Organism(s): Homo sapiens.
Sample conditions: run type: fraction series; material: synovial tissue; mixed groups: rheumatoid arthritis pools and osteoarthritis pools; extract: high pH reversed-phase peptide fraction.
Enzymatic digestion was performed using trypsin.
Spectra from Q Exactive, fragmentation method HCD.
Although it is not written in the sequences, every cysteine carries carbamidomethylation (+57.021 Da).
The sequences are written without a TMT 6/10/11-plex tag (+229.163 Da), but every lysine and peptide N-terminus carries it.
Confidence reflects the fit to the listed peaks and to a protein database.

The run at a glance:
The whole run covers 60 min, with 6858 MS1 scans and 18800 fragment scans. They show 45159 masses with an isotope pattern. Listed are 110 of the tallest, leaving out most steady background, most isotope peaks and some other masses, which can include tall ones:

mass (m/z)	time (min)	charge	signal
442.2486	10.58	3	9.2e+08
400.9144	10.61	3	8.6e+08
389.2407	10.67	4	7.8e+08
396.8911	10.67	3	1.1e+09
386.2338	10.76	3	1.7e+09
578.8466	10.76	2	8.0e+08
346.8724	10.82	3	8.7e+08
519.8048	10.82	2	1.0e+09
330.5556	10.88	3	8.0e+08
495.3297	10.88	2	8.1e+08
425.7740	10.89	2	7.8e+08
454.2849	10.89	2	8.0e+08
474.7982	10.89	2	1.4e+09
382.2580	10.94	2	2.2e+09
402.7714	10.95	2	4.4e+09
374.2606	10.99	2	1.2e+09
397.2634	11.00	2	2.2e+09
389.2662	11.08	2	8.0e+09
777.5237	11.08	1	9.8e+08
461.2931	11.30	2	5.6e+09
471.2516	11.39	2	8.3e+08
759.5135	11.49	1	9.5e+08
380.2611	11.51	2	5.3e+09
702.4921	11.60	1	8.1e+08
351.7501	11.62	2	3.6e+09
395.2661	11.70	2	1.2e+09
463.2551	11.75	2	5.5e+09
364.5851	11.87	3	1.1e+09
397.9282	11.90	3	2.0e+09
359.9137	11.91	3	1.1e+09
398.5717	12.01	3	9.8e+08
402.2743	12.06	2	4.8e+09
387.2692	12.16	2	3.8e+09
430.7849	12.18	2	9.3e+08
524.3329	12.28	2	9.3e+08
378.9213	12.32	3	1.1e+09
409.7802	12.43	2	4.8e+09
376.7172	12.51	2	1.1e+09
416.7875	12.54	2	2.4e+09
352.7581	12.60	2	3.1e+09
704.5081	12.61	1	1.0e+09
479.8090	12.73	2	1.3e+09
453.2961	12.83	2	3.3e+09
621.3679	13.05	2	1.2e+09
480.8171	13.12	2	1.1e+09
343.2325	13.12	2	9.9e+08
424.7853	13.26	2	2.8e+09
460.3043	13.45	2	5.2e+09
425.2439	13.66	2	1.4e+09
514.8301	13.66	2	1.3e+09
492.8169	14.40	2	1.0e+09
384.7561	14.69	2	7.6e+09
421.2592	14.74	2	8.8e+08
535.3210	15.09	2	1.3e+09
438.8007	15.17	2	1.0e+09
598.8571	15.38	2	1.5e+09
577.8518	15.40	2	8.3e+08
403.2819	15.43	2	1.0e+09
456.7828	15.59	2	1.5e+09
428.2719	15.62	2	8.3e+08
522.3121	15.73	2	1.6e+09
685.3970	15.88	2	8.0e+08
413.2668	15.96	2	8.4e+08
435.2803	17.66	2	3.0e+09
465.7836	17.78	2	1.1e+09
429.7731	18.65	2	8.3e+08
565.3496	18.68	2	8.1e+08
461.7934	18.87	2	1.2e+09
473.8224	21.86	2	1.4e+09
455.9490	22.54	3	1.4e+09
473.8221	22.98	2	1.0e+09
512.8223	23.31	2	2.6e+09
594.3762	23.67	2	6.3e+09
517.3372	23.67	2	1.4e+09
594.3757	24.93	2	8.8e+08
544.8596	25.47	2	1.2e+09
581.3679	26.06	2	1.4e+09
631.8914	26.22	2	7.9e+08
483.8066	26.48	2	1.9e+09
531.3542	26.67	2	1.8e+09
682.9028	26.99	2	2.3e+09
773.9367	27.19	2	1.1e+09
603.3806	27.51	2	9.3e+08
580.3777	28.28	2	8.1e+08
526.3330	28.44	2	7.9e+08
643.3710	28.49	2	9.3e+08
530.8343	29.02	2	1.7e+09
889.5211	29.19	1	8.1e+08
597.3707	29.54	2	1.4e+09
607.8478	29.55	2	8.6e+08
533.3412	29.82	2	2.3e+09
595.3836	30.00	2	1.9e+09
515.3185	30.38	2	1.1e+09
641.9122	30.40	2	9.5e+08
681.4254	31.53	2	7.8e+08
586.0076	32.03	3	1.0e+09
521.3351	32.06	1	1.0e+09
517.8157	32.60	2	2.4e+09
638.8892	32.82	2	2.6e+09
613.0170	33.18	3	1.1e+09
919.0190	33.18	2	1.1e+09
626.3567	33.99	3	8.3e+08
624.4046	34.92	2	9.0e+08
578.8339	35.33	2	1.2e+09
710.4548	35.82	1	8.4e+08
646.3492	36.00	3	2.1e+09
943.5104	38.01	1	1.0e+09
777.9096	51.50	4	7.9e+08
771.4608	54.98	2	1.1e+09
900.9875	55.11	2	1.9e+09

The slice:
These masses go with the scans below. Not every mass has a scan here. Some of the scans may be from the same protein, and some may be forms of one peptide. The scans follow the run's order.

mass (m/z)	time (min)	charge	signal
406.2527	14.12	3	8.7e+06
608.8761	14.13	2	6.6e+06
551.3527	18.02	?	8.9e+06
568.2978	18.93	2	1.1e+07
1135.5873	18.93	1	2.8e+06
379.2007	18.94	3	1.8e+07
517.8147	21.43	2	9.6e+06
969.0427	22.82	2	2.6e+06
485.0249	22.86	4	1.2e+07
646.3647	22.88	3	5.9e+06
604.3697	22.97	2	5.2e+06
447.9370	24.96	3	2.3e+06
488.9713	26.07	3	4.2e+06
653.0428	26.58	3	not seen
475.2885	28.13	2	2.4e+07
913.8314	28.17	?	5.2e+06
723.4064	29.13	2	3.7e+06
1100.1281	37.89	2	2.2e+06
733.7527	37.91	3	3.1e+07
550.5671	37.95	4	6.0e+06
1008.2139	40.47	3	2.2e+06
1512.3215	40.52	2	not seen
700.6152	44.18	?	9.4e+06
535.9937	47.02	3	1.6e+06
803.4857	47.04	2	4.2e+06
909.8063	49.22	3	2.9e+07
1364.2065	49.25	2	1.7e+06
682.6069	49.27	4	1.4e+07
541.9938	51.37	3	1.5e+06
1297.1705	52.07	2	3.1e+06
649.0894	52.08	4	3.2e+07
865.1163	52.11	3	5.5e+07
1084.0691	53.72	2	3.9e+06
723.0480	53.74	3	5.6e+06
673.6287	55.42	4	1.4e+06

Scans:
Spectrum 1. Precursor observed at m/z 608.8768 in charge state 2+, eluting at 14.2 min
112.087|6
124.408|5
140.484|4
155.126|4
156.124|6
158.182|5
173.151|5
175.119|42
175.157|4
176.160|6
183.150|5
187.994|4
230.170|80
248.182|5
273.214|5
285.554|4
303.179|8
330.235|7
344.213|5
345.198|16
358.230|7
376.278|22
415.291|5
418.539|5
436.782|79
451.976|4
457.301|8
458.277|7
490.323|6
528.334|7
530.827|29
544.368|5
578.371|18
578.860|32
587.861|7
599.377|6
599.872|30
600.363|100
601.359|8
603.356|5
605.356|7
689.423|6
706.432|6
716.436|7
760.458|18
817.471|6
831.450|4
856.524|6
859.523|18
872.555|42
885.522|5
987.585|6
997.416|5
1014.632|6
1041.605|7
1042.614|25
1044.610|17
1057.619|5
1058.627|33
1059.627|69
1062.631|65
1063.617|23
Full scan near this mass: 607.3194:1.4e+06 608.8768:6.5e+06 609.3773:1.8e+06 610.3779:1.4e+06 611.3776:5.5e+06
Peak assignments: 376.28: y_1 +K, 490.32: y_2 +N, 689.42: y_4 +AQ, 760.46: y_5 +A, 859.52: y_6 +V, 358.23: b_1 +Q, 457.30: b_2 +V, 528.33: b_3 +A, 599.38: b_4 +A, 601.36: y_3-NH3, 330.24: a_1, 599.87: precursor-H2O 2+, 600.36: precursor-NH3 2+, 230.17: intact tag
Rank 1: QVAAQNK
Confidence: very high

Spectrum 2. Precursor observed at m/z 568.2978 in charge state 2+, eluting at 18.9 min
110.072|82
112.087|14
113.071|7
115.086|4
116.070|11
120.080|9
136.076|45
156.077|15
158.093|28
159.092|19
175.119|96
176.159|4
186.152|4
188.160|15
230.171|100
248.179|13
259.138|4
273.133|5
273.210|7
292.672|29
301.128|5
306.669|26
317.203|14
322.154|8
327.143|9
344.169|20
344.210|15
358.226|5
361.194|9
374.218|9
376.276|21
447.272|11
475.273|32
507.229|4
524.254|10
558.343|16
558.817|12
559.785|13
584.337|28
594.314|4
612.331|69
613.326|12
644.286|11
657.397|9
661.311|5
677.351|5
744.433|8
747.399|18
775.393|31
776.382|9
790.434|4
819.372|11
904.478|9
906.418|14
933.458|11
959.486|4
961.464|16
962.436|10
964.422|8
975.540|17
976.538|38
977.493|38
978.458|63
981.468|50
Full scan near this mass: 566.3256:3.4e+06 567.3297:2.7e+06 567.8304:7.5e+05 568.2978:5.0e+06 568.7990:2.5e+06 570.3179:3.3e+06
Peak assignments: 175.12: y_1 +R, 361.19: y_2 +W, 524.25: y_3 +Y, 661.31: y_4 +H, 317.20: b_1 +S, 374.22: b_2 +G, 475.27: b_3 +T, 612.33: b_4 +H, 306.67: b_4 2+, 775.39: b_5 +Y, 961.46: b_6 +W, 158.09: y_1-NH3, 344.17: y_2-NH3, 507.23: y_3-NH3, 644.29: y_4-NH3, 594.31: b_4-H2O, 447.27: a_3, 584.34: a_4, 747.40: a_5, 559.79: precursor-NH3 2+, 273.13: internal-HY-CO, 301.13: internal-HY, 110.07: imm(H), 112.09: imm(R-NH3), 136.08: imm(Y), 159.09: imm(W), 230.17: intact tag
Rank 1: SGTHYWR
Confidence: very high

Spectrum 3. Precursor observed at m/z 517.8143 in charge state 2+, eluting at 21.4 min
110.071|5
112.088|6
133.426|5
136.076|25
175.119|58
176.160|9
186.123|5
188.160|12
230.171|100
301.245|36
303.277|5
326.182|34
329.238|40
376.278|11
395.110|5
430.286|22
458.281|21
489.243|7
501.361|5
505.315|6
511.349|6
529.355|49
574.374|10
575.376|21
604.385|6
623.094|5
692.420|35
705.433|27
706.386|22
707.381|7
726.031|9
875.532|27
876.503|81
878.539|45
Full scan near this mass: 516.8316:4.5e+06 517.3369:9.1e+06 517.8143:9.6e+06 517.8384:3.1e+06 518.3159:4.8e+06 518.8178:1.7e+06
Peak assignments: 175.12: y_1 +R, 706.39: y_6, 329.24: b_1 +V, 430.29: b_2 +T, 529.36: b_3 +V, 692.42: b_4 +Y, 326.18: y_3-NH3, 489.24: y_4-NH3, 511.35: b_3-H2O, 301.25: a_1, 501.36: a_3, 112.09: imm(R-NH3), 136.08: imm(Y), 230.17: intact tag
Rank 1: VTVYPAR
Confidence: high

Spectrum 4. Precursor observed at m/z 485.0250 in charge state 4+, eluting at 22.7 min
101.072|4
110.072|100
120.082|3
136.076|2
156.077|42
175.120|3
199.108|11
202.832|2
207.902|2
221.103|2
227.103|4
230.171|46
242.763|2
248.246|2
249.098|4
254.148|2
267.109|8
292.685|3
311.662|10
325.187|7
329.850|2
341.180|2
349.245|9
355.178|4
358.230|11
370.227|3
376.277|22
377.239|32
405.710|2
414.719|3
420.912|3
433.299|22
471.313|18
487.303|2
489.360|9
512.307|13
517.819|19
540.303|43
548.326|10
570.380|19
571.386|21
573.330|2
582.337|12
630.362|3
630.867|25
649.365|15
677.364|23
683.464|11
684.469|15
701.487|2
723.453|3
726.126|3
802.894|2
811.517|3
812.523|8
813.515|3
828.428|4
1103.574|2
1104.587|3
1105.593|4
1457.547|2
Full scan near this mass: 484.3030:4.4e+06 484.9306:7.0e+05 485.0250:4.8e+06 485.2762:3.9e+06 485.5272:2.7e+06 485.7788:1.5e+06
Peak assignments: 376.28: y_1 +K, 433.30: y_2 +G, 548.33: y_3 +D, 517.82: y_5 2+ +KE, 582.34: y_6 2+ +E, 377.24: b_1 +F, 540.30: b_2 +Y, 677.36: b_3 +H, 630.87: b_6 2+ +PEK, 420.91: b_6 3+, 573.33: y_6-H2O 2+, 349.25: a_1, 512.31: a_2, 649.37: a_3, 199.11: internal-PE-CO, 227.10: internal-PE, 828.43: internal-PEKED, 110.07: imm(H), 120.08: imm(F), 136.08: imm(Y), 230.17: intact tag
Rank 1: FYHPEKEDGK
Confidence: very high

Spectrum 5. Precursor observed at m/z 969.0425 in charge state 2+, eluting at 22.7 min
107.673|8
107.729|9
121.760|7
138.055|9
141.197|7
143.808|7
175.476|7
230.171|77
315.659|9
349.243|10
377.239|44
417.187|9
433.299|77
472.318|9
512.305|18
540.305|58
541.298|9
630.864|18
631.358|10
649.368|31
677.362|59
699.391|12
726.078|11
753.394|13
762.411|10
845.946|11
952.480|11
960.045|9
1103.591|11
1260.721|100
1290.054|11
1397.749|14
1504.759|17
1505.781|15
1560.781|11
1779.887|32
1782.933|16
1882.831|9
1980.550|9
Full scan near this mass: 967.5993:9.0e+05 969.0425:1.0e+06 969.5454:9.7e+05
Same neutral mass as scan 4, at another charge and at about the same time. Recurring here: scan 4's b_1, b_2, b_3, b_6 2+ and y_2.
Peak assignments: 433.30: y_2 +GK, 699.39: y_8 2+, 377.24: b_1 +F, 540.31: b_2 +Y, 677.36: b_3 +H, 1260.72: b_6 +PEK, 630.86: b_6 2+, 349.24: a_1, 512.31: a_2, 649.37: a_3, 960.05: precursor-H2O 2+, 230.17: intact tag
Rank 1: FYHPEKEDGK
Confidence: high

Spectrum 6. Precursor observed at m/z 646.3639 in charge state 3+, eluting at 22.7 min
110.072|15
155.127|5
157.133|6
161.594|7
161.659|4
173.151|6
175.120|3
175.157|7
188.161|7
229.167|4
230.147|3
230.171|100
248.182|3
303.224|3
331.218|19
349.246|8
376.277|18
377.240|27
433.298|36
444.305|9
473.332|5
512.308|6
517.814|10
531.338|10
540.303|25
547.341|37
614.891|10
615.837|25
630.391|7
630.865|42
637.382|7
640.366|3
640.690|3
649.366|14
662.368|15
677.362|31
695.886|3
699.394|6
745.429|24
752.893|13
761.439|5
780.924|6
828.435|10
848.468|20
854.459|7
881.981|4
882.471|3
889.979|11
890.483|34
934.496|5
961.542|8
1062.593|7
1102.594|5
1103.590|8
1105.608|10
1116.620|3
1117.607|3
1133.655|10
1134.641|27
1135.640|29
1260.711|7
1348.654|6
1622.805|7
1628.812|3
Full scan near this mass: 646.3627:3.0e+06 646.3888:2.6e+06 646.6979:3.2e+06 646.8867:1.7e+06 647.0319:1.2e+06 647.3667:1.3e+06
The same neutral mass as scan 5, in a different charge state and at about the same time. The peaks in common include scan 5's b_1, b_2, b_3, b_6, b_6 2+, y_2 and y_8 2+.
Peak assignments: 376.28: y_1 +K, 433.30: y_2 +G, 517.81: y_5 2+ +KED, 699.39: y_8 2+ +HPE, 780.92: y_9 2+ +Y, 377.24: b_1 +F, 540.30: b_2 +Y, 677.36: b_3 +H, 1260.71: b_6 +PEK, 630.87: b_6 2+, 752.89: b_8 2+ +ED, 349.25: a_1, 512.31: a_2, 649.37: a_3, 640.37: precursor-H2O 3+, 640.69: precursor-NH3 3+, 828.44: internal-PEKED, 110.07: imm(H), 230.17: intact tag
Rank 1: FYHPEKEDGK
Confidence: very high

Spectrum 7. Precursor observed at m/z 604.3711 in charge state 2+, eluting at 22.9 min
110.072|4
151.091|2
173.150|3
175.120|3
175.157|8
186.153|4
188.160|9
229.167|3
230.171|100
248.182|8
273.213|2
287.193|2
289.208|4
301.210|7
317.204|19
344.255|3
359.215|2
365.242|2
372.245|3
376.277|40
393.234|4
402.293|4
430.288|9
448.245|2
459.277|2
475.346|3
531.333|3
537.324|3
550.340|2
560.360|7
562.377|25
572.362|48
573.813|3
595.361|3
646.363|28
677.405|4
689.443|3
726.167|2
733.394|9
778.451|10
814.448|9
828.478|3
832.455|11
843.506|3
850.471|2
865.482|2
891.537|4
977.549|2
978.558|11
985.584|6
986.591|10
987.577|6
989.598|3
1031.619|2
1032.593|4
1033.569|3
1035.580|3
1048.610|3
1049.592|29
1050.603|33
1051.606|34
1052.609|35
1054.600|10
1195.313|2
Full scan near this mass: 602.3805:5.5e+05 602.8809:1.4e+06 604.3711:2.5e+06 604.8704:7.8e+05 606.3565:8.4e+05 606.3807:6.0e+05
Peak assignments: 376.28: y_1 +K, 475.35: y_2 +V, 562.38: y_3 +S, 677.41: y_4 +D, 865.48: y_6 +TS, 531.33: b_3 +LTS, 646.36: b_4 +D, 733.39: b_5 +S, 832.46: b_6 +V, 814.45: b_6-H2O, 595.36: precursor-H2O 2+, 230.17: intact tag
Rank 1: LTSDSVK
Confidence: low
Alternative assignments: LSTDSVK (very low)
The order of two neighbouring residues is in doubt.

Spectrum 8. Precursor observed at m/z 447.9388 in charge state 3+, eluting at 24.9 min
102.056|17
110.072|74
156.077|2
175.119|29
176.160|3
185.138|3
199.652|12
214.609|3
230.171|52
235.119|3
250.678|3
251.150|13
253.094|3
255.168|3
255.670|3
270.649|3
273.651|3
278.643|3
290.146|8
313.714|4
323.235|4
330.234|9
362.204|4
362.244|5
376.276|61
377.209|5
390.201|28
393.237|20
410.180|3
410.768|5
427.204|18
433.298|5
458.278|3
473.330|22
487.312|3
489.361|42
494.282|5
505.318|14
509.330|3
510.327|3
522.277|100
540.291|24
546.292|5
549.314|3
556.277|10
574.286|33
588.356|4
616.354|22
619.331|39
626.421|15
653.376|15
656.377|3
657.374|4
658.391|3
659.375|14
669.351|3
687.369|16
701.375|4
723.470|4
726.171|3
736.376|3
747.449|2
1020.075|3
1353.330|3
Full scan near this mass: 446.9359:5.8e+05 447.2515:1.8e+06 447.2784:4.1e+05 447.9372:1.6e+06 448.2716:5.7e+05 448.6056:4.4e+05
Peak assignments: 376.28: y_1 +K, 489.36: y_2 +I, 626.42: y_3 +H, 313.71: y_3 2+, 723.47: y_4 +P, 362.24: y_4 2+, 410.77: y_5 2+ +P, 393.24: b_1 +Y, 522.28: b_2 +E, 619.33: b_3 +P, 494.28: a_2, 235.12: internal-PH, 251.15: internal-HI, 102.06: imm(E), 110.07: imm(H), 230.17: intact tag
Rank 1: YEPPHIK
Confidence: very high
Apparently also in the isolation window: CPSIILHDR, 3+, precursor 447.25. Ions: 175.12: y_1, 290.15: y_2, 427.20: y_3, 540.29: y_4, 574.29: b_3, 653.38: y_5, 687.37: b_4

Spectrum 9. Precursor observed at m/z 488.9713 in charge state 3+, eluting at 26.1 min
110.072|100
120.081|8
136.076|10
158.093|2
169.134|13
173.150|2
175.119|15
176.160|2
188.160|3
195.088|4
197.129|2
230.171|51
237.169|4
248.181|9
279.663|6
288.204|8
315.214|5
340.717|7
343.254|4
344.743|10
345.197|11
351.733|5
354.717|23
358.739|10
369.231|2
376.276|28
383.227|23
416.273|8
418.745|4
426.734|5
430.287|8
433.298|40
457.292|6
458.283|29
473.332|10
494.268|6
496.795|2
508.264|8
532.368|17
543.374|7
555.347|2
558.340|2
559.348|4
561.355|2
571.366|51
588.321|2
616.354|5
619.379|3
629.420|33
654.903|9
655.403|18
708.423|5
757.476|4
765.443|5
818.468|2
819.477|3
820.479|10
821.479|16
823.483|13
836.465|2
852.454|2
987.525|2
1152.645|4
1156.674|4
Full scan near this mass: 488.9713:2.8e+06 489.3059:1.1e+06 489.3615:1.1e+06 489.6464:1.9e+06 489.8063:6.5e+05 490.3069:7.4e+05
Peak assignments: 376.28: y_1 +K, 433.30: y_2 +G, 532.37: y_3 +V, 629.42: y_4 +P, 315.21: y_4 2+, 757.48: y_6 +GA, 345.20: b_1 +D, 458.28: b_2 +L, 571.37: b_3 +I, 708.42: b_4 +H, 354.72: b_4 2+, 765.44: b_5 +G, 383.23: b_5 2+, 418.75: b_6 2+ +A, 416.27: y_2-NH3, 818.47: b_6-H2O, 430.29: a_2, 543.37: a_3, 169.13: internal-PV-CO, 195.09: internal-HG, 197.13: internal-PV, 110.07: imm(H), 230.17: intact tag
Rank 1: DLIHGAPVGK
Confidence: very high

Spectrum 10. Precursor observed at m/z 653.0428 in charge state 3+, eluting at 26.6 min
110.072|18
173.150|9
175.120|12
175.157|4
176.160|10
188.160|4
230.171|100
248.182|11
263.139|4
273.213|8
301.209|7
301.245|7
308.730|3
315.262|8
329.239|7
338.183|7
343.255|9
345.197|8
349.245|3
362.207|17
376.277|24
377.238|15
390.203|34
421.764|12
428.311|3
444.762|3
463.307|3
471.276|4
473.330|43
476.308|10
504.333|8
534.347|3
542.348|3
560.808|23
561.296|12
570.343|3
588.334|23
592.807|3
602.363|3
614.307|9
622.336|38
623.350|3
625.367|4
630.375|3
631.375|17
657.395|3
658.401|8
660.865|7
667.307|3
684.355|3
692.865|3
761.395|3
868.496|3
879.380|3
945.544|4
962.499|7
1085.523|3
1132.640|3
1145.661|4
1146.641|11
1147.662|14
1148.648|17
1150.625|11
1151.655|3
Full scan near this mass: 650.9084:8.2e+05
Peak assignments: none made
Rank 1: no reliable match

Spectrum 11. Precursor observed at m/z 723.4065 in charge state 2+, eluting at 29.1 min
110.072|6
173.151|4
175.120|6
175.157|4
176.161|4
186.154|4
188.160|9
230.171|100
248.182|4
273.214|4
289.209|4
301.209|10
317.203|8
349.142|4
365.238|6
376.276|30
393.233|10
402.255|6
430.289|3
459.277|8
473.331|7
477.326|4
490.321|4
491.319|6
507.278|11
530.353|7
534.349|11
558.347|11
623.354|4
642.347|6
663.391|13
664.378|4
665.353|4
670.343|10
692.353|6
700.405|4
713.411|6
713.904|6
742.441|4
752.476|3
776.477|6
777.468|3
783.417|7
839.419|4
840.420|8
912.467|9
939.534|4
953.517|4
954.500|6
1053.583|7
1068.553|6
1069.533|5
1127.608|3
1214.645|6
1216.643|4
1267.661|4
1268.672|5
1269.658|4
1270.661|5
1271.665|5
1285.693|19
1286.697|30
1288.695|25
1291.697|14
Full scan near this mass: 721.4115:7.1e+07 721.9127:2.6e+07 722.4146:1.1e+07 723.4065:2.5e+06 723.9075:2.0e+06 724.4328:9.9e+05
Peak assignments: 376.28: y_1 +K, 477.33: y_2 +T, 534.35: y_3 +G, 663.39: y_4 +E, 776.48: y_5 +I, 939.53: y_6 +Y, 1053.58: y_7 +N, 393.23: b_1 +Y, 507.28: b_2 +N, 670.34: b_3 +Y, 783.42: b_4 +I, 912.47: b_5 +E, 365.24: a_1, 642.35: a_3, 230.17: intact tag
Rank 1: YNYIEGTK
Confidence: very high

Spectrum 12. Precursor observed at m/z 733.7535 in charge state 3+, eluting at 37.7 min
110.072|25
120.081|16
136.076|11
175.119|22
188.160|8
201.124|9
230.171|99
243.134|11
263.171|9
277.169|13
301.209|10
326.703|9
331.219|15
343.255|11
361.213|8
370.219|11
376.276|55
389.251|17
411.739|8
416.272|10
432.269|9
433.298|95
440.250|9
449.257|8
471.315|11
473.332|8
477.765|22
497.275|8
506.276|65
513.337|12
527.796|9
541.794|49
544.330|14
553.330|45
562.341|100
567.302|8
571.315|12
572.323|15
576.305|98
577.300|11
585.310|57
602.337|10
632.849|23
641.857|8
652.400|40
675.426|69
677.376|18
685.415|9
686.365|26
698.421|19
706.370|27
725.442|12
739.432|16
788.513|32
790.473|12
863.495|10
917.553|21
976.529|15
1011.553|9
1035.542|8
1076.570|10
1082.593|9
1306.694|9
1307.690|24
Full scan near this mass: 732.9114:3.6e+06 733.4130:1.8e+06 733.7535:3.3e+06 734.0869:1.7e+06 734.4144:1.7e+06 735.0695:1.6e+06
Peak assignments: 376.28: y_1 +K, 433.30: y_2 +G, 562.34: y_3 +E, 675.43: y_4 +L, 788.51: y_5 +L, 917.55: y_6 +E, 416.27: b_2 +VS, 553.33: b_3 +H, 277.17: b_3 2+, 652.40: b_4 +V, 326.70: b_4 2+, 739.43: b_5 +S, 370.22: b_5 2+, 449.26: b_7 2+ +TG, 477.77: b_8 2+ +G, 1011.55: b_9 +G, 506.28: b_9 2+, 541.79: b_10 2+ +A, 585.31: b_11 2+ +S, 641.86: b_12 2+ +L, 706.37: b_13 2+ +E, 544.33: y_3-H2O, 361.21: b_5-H2O 2+, 411.74: b_6-H2O 2+, 440.25: b_7-H2O 2+, 497.28: b_9-H2O 2+, 576.31: b_11-H2O 2+, 632.85: b_12-H2O 2+, 201.12: internal-SL, 243.13: internal-LE, 110.07: imm(H), 230.17: intact tag
Rank 1: VSHVSTGGGASLELLEGK
Confidence: very high

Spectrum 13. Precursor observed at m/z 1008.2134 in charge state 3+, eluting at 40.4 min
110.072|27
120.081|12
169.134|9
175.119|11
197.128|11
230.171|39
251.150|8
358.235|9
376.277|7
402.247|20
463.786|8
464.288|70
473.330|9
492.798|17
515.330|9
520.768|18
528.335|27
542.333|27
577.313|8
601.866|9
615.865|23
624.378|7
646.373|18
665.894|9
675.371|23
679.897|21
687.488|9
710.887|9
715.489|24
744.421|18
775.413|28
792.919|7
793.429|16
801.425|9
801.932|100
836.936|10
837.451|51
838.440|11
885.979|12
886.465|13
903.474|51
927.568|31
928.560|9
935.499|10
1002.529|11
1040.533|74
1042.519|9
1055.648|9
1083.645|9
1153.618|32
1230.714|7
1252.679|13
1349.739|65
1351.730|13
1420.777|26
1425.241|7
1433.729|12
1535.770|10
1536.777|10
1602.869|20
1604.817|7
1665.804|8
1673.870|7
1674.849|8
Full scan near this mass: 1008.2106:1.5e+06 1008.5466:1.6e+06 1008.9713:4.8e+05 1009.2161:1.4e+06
Peak assignments: 175.12: y_1 +R, 402.25: y_4 +GGL, 515.33: y_5 +I, 646.37: y_6 +M, 775.41: y_7 +E, 903.47: y_8 +Q, 1040.53: y_9 +H, 520.77: y_9 2+, 1153.62: y_10 +I, 577.31: y_10 2+, 1252.68: y_11 +V, 1349.74: y_12 +P, 675.37: y_12 2+, 1420.78: y_13 +A, 710.89: y_13 2+, 358.24: b_1 +Q, 715.49: b_2 +K, 927.57: b_4 +PD, 464.29: b_4 2+, 492.80: b_5 2+ +G, 1083.65: b_6 +V, 542.33: b_6 2+, 1230.71: b_7 +F, 615.87: b_7 2+, 679.90: b_8 2+ +Q, 744.42: b_9 2+ +E, 1602.87: b_10 +D, 801.93: b_10 2+, 837.45: b_11 2+ +A, 885.98: b_12 2+ +P, 935.50: b_13 2+ +V, 792.92: b_10-H2O 2+, 793.43: b_10-NH3 2+, 687.49: a_2, 1002.53: precursor-NH3 3+, 169.13: internal-PV-CO, 197.13: internal-PV, 251.15: internal-IH, 110.07: imm(H), 120.08: imm(F), 230.17: intact tag
Rank 1: QKPDGVFQEDAPVIHQEMIGGLR
Confidence: very high

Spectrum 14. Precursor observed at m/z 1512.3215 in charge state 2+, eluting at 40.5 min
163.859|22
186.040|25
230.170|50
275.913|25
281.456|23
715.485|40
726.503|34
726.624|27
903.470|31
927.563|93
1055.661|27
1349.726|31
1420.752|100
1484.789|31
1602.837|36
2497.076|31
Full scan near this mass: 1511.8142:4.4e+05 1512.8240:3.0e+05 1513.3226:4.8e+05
Peak assignments: 903.47: y_8, 1349.73: y_12, 1420.75: y_13 +A, 715.49: b_2 +QK, 927.56: b_4 +PD, 1602.84: b_10, 230.17: intact tag
Rank 1: QKPDGVFQEDAPVIHQEMIGGLR selected as M+1
Confidence: low

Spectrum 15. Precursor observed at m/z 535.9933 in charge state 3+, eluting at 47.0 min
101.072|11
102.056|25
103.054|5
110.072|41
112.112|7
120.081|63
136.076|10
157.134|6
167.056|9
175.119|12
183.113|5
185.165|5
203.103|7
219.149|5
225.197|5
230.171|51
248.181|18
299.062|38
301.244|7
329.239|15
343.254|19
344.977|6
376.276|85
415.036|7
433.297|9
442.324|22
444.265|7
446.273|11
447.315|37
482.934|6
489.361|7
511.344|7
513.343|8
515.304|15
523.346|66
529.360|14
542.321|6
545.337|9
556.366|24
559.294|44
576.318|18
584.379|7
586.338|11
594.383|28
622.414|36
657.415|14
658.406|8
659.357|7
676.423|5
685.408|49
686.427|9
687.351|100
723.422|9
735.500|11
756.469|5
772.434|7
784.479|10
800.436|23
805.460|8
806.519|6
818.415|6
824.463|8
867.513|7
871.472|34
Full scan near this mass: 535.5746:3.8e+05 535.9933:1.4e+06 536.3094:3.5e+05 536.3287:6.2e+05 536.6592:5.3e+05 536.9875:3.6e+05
Peak assignments: 376.28: y_1 +K, 523.35: y_2 +F, 622.41: y_3 +V, 735.50: y_4 +I, 329.24: b_1 +V, 444.27: b_2 +D, 559.29: b_3 +D, 687.35: b_4 +Q, 800.44: b_5 +I, 871.47: b_6 +A, 301.24: a_1, 659.36: a_4, 101.07: imm(Q), 120.08: imm(F), 230.17: intact tag
Rank 1: VDDQIAIVFK
Confidence: very high

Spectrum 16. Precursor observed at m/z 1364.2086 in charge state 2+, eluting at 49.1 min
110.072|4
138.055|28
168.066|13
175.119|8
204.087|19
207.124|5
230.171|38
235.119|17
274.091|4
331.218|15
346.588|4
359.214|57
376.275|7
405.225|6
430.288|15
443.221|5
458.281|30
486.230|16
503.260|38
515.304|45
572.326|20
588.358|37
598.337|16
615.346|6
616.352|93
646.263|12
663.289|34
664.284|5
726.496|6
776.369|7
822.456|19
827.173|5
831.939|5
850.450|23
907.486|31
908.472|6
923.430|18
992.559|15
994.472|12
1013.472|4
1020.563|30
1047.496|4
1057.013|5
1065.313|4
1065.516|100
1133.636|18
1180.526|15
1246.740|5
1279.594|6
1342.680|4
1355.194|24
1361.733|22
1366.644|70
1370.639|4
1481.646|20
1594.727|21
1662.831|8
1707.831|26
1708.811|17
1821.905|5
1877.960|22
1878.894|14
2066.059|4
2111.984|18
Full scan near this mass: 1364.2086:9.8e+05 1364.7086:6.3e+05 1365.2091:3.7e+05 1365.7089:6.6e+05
Peak assignments: 175.12: y_1 +R, 503.26: y_5, 663.29: y_6 +C, 776.37: y_7 +I, 923.43: y_8 +F, 994.47: y_9 +A, 1065.52: y_10 +A, 1180.53: y_11 +D, 1279.59: y_12 +V, 1366.64: y_13 +S, 1481.65: y_14 +D, 1594.73: y_15 +L, 1707.83: y_16 +I, 1877.96: y_18 +GI, 359.21: b_1 +E, 458.28: b_2 +V, 515.30: b_3 +G, 616.35: b_4 +T, 850.45: b_6 +PH, 907.49: b_7 +G, 1020.56: b_8 +I, 1133.64: b_9 +I, 1246.74: b_10 +L, 831.94: b_14 2+, 486.23: y_5-NH3, 646.26: y_6-NH3, 1047.50: y_10-H2O, 598.34: b_4-H2O, 331.22: a_1, 430.29: a_2, 588.36: a_4, 1355.19: precursor-H2O 2+, 207.12: internal-PH-CO, 235.12: internal-PH, 405.23: internal-PHGI, 110.07: imm(H), 230.17: intact tag
Rank 1: EVGTPHGIILDSVDAAFICPGSSR
Confidence: very high

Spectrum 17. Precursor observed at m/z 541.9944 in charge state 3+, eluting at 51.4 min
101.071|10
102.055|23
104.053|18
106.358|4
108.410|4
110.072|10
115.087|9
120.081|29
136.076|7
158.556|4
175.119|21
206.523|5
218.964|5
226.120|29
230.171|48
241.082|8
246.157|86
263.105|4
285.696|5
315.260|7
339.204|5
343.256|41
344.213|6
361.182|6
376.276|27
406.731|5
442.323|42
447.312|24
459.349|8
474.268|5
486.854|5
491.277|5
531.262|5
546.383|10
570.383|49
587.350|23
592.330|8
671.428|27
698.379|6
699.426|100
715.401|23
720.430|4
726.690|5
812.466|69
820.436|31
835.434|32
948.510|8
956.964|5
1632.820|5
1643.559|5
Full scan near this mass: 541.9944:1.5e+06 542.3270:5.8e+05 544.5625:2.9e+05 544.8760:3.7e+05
Peak assignments: 175.12: y_1 +R, 246.16: y_2 +A, 361.18: y_3 +D, 474.27: y_4 +L, 587.35: y_5 +L, 812.47: y_7 +PQ, 406.73: y_7 2+, 343.26: b_1 +I, 442.32: b_2 +V, 570.38: b_3 +Q, 699.43: b_4 +E, 698.38: y_6-NH3, 315.26: a_1, 671.43: a_4, 226.12: internal-PQ, 339.20: internal-LPQ, 101.07: imm(Q), 102.06: imm(E), 230.17: intact tag
Rank 1: IVQELPQLLDAR
Confidence: very high

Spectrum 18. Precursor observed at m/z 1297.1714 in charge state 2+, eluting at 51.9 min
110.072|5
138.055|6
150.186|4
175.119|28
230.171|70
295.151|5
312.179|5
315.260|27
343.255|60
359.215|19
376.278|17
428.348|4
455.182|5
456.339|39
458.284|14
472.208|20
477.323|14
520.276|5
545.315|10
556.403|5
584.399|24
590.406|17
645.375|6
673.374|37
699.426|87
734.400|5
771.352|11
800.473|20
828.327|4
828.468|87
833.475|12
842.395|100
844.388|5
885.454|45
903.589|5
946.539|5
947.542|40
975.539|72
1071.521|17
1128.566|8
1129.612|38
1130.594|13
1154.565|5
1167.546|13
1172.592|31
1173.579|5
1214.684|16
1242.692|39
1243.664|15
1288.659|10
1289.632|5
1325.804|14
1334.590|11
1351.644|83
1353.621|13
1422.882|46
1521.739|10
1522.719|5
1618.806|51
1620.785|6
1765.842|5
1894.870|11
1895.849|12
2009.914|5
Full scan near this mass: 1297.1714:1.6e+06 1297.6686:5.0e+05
Peak assignments: 175.12: y_1 +R, 312.18: y_2 +H, 472.21: y_3 +C, 771.35: y_6 +AVE, 842.40: y_7 +A, 1351.64: y_12, 1521.74: y_14 +GI, 1618.81: y_15 +P, 343.26: b_1 +L, 456.34: b_2 +L, 584.40: b_3 +Q, 699.43: b_4 +D, 828.47: b_5 +E, 975.54: b_6 +F, 1129.61: b_8 +PG, 1242.69: b_9 +I, 295.15: y_2-NH3, 455.18: y_3-NH3, 315.26: a_1, 428.35: a_2, 556.40: a_3, 800.47: a_5, 947.54: a_6, 1288.66: precursor-NH3 2+, 110.07: imm(H), 230.17: intact tag
Rank 1: LLQDEFPGIPSPLDAAVECHR
Confidence: very high

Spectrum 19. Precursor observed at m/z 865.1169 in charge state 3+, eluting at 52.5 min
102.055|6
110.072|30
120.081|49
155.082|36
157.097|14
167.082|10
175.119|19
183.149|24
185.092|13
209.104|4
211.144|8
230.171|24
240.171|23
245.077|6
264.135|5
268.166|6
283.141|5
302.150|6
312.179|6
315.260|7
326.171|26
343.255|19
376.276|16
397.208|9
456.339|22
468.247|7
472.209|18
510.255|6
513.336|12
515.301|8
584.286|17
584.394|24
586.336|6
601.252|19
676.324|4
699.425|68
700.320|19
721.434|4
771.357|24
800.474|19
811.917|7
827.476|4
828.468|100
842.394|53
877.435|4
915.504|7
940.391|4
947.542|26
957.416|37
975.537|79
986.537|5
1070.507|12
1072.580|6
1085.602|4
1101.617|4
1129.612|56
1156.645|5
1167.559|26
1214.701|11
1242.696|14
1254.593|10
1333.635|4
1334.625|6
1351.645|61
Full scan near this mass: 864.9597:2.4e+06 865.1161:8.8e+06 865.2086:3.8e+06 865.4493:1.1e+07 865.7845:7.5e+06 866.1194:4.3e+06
Same neutral mass as scan 18, at another charge. The peaks in common include that scan's b_8, b_9, y_1, y_2, y_3, y_6, y_7 and y_12.
Peak assignments: 175.12: y_1 +R, 312.18: y_2 +H, 472.21: y_3 +C, 601.25: y_4 +E, 700.32: y_5 +V, 771.36: y_6 +A, 842.39: y_7 +A, 957.42: y_8 +D, 1070.51: y_9 +L, 1167.56: y_10 +P, 584.29: y_10 2+, 1254.59: y_11 +S, 1351.65: y_12 +P, 676.32: y_12 2+, 343.26: b_1 +L, 456.34: b_2 +L, 584.39: b_3 +Q, 699.43: b_4 +D, 828.47: b_5 +E, 975.54: b_6 +F, 1072.58: b_7 +P, 1129.61: b_8 +G, 1242.70: b_9 +I, 940.39: y_8-NH3, 1333.64: y_12-H2O, 1334.63: y_12-NH3, 315.26: a_1, 800.47: a_5, 947.54: a_6, 1101.62: a_8, 1214.70: a_9, 155.08: internal-PG, 157.10: internal-PS-CO, 167.08: internal-PS-H2O, 183.15: internal-IP-CO, 185.09: internal-PS, 211.14: internal-IP, 245.08: internal-DE, 268.17: internal-PGI, 302.15: internal-FPG, 326.17: internal-PLD, 397.21: internal-PLDA, 468.25: internal-PLDAA, 510.26: internal-PSPLD, 102.06: imm(E), 110.07: imm(H), 120.08: imm(F), 230.17: intact tag
Rank 1: LLQDEFPGIPSPLDAAVECHR
Confidence: very high

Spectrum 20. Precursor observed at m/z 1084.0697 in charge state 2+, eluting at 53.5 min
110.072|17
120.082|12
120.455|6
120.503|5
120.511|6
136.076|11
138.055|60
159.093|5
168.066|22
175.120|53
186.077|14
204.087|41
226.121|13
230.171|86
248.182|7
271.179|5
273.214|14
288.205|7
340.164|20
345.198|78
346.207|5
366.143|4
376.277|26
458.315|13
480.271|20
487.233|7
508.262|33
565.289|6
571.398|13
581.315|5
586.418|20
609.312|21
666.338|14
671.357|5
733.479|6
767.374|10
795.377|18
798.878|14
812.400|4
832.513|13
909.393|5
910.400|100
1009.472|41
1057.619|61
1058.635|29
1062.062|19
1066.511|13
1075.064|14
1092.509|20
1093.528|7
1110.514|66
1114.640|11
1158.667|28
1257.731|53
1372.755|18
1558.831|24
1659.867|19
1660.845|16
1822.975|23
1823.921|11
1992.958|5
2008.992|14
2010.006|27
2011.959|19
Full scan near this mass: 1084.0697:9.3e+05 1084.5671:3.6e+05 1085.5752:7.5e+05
Peak assignments: 175.12: y_1 +R, 288.21: y_2 +L, 458.32: y_4 +AV, 571.40: y_5 +L, 832.51: y_7 +NF, 1057.62: y_9 +PQ, 1158.67: y_10 +T, 1257.73: y_11 +V, 1372.76: y_12 +D, 1558.83: y_14 +GE, 1659.87: y_15 +T, 345.20: b_1 +D, 508.26: b_2 +Y, 609.31: b_3 +T, 666.34: b_4 +G, 795.38: b_5 +E, 910.40: b_6 +D, 1009.47: b_7 +V, 1110.51: b_8 +T, 271.18: y_2-NH3, 1092.51: b_8-H2O, 480.27: a_2, 581.32: a_3, 1075.06: precursor-H2O 2+, 226.12: internal-PQ, 340.16: internal-PQN, 487.23: internal-PQNF, 671.36: internal-PQNFLA, 120.08: imm(F), 136.08: imm(Y), 230.17: intact tag
Rank 1: DYTGEDVTPQNFLAVLR
Confidence: very high

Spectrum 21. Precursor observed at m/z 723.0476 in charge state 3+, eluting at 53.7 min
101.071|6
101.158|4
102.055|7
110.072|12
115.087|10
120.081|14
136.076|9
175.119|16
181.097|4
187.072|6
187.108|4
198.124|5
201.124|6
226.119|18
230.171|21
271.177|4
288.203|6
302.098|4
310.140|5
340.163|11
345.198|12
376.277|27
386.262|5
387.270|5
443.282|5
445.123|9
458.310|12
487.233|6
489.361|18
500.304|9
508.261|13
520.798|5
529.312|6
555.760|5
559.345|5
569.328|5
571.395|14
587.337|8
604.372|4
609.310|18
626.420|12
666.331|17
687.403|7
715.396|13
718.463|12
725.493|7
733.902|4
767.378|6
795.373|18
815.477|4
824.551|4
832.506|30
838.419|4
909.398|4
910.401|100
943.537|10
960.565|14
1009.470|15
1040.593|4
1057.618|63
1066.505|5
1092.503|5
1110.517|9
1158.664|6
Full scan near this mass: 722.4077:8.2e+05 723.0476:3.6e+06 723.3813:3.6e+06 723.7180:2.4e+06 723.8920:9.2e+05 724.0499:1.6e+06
The same neutral mass as scan 20, at another charge and at about the same time. The peaks in common include scan 20's b_8, y_1, y_2, y_4, y_5, y_7, y_9 and y_10.
Peak assignments: 175.12: y_1 +R, 288.20: y_2 +L, 387.27: y_3 +V, 458.31: y_4 +A, 571.40: y_5 +L, 718.46: y_6 +F, 832.51: y_7 +N, 960.57: y_8 +Q, 1057.62: y_9 +P, 529.31: y_9 2+, 1158.66: y_10 +T, 345.20: b_1 +D, 508.26: b_2 +Y, 609.31: b_3 +T, 666.33: b_4 +G, 795.37: b_5 +E, 910.40: b_6 +D, 1009.47: b_7 +V, 1110.52: b_8 +T, 271.18: y_2-NH3, 815.48: y_7-NH3, 943.54: y_8-NH3, 1040.59: y_9-NH3, 520.80: y_9-NH3 2+, 1092.50: b_8-H2O, 767.38: a_5, 187.07: internal-GE, 198.12: internal-PQ-CO, 201.12: internal-VT, 226.12: internal-PQ, 302.10: internal-GED, 340.16: internal-PQN, 487.23: internal-PQNF, 101.07: imm(Q), 102.06: imm(E), 120.08: imm(F), 136.08: imm(Y), 230.17: intact tag
Rank 1: DYTGEDVTPQNFLAVLR
Confidence: very high

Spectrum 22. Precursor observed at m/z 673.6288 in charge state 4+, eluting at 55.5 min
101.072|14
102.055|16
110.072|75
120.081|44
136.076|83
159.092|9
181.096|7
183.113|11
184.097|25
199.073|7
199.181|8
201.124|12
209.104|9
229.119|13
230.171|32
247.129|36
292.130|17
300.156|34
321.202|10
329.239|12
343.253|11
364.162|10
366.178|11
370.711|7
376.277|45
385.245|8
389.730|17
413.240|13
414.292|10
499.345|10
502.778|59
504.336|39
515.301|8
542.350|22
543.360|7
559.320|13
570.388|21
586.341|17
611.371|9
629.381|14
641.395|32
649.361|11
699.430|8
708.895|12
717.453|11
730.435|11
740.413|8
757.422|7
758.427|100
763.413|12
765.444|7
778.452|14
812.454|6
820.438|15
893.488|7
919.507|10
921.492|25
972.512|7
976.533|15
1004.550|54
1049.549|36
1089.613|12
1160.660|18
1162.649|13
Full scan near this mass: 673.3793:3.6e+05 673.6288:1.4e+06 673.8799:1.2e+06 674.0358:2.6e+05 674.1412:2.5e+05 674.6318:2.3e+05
Peak assignments: 376.28: y_1 +K, 504.34: y_2 +Q, 641.40: y_3 +H, 321.20: y_3 2+, 778.45: y_4 +H, 389.73: y_4 2+, 1004.55: y_6 +PE, 502.78: y_6 2+, 559.32: y_7 2+ +I, 708.90: y_10 2+ +ADI, 765.44: y_11 2+ +L, 343.25: b_1 +L, 414.29: b_2 +A, 542.35: b_3 +Q, 629.38: b_4 +S, 758.43: b_5 +E, 921.49: b_6 +Y, 1049.55: b_7 +Q, 611.37: b_4-H2O, 740.41: b_5-H2O, 730.44: a_5, 201.12: internal-DI-CO, 229.12: internal-DI, 292.13: internal-YQ, 300.16: internal-LAD, 364.16: internal-PEH, 413.24: internal-LLAD, 101.07: imm(Q), 102.06: imm(E), 110.07: imm(H), 136.08: imm(Y), 230.17: intact tag
Rank 1: LAQSEYQLLADIIPEHHQK
Confidence: very high

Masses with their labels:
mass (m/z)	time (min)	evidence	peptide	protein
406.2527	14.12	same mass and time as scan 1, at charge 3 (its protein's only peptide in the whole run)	QVAAQNK	OAS3 (rests on one peptide)
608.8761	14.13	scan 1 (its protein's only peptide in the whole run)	QVAAQNK	OAS3 (rests on one peptide)
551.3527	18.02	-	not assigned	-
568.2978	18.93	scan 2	SGTHYWR	HPX
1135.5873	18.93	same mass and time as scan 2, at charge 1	SGTHYWR	HPX
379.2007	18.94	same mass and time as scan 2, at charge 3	SGTHYWR	HPX
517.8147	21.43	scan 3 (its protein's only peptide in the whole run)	VTVYPAR	HLA-DRB5 (rests on one peptide)
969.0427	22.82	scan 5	FYHPEKEDGK	C3
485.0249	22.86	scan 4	FYHPEKEDGK	C3
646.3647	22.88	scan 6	FYHPEKEDGK	C3
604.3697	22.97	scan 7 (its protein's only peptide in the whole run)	LTSDSVK (uncertain)	PC, if the peptide is right (rests on one peptide)
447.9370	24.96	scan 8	YEPPHIK	SMC1A
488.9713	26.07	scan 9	DLIHGAPVGK	SMC1A
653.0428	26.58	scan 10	not assigned	-
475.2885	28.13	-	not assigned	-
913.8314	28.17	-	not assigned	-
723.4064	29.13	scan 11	YNYIEGTK	CNDP2
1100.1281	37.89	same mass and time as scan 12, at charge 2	VSHVSTGGGASLELLEGK	PGK1 (or a close relative)
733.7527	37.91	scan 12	VSHVSTGGGASLELLEGK	PGK1 (or a close relative)
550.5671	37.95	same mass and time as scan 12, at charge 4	VSHVSTGGGASLELLEGK	PGK1 (or a close relative)
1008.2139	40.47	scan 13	QKPDGVFQEDAPVIHQEMIGGLR	C3
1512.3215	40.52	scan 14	QKPDGVFQEDAPVIHQEMIGGLR selected as M+1 (uncertain)	C3, if the peptide is right
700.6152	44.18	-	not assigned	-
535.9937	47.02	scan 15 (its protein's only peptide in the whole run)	VDDQIAIVFK	PTPA (or a close relative) (rests on one peptide)
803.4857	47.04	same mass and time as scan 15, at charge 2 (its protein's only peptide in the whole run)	VDDQIAIVFK	PTPA (or a close relative) (rests on one peptide)
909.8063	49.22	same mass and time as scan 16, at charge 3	EVGTPHGIILDSVDAAFICPGSSR	HPX
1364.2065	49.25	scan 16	EVGTPHGIILDSVDAAFICPGSSR	HPX
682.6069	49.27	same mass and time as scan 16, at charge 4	EVGTPHGIILDSVDAAFICPGSSR	HPX
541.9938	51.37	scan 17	IVQELPQLLDAR	NCEH1
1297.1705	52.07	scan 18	LLQDEFPGIPSPLDAAVECHR	HPX
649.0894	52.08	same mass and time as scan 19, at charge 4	LLQDEFPGIPSPLDAAVECHR	HPX
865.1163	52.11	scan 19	LLQDEFPGIPSPLDAAVECHR	HPX
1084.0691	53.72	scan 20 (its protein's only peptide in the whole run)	DYTGEDVTPQNFLAVLR	LGMN (rests on one peptide)
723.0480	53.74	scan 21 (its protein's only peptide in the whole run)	DYTGEDVTPQNFLAVLR	LGMN (rests on one peptide)
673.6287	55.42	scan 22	LAQSEYQLLADIIPEHHQK	EXOC7

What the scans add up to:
- Scans 2, 16, 18 and 19: 3 peptides of Hemopexin (HPX, P02790). These scans cover residues 131-151, 278-284 and 348-371 of its 462 residues.
- Scans 4, 5, 6 and 13: 2 peptides of Complement C3 (C3, P01024). These scans cover residues 1112-1134 and 1492-1501 of its 1663 residues. Scan 14 may belong here too.
- Scans 8 and 9: 2 peptides of Structural maintenance of chromosomes protein 1A (SMC1A, Q14683). These scans cover residues 63-72 and 600-606 of its 1233 residues.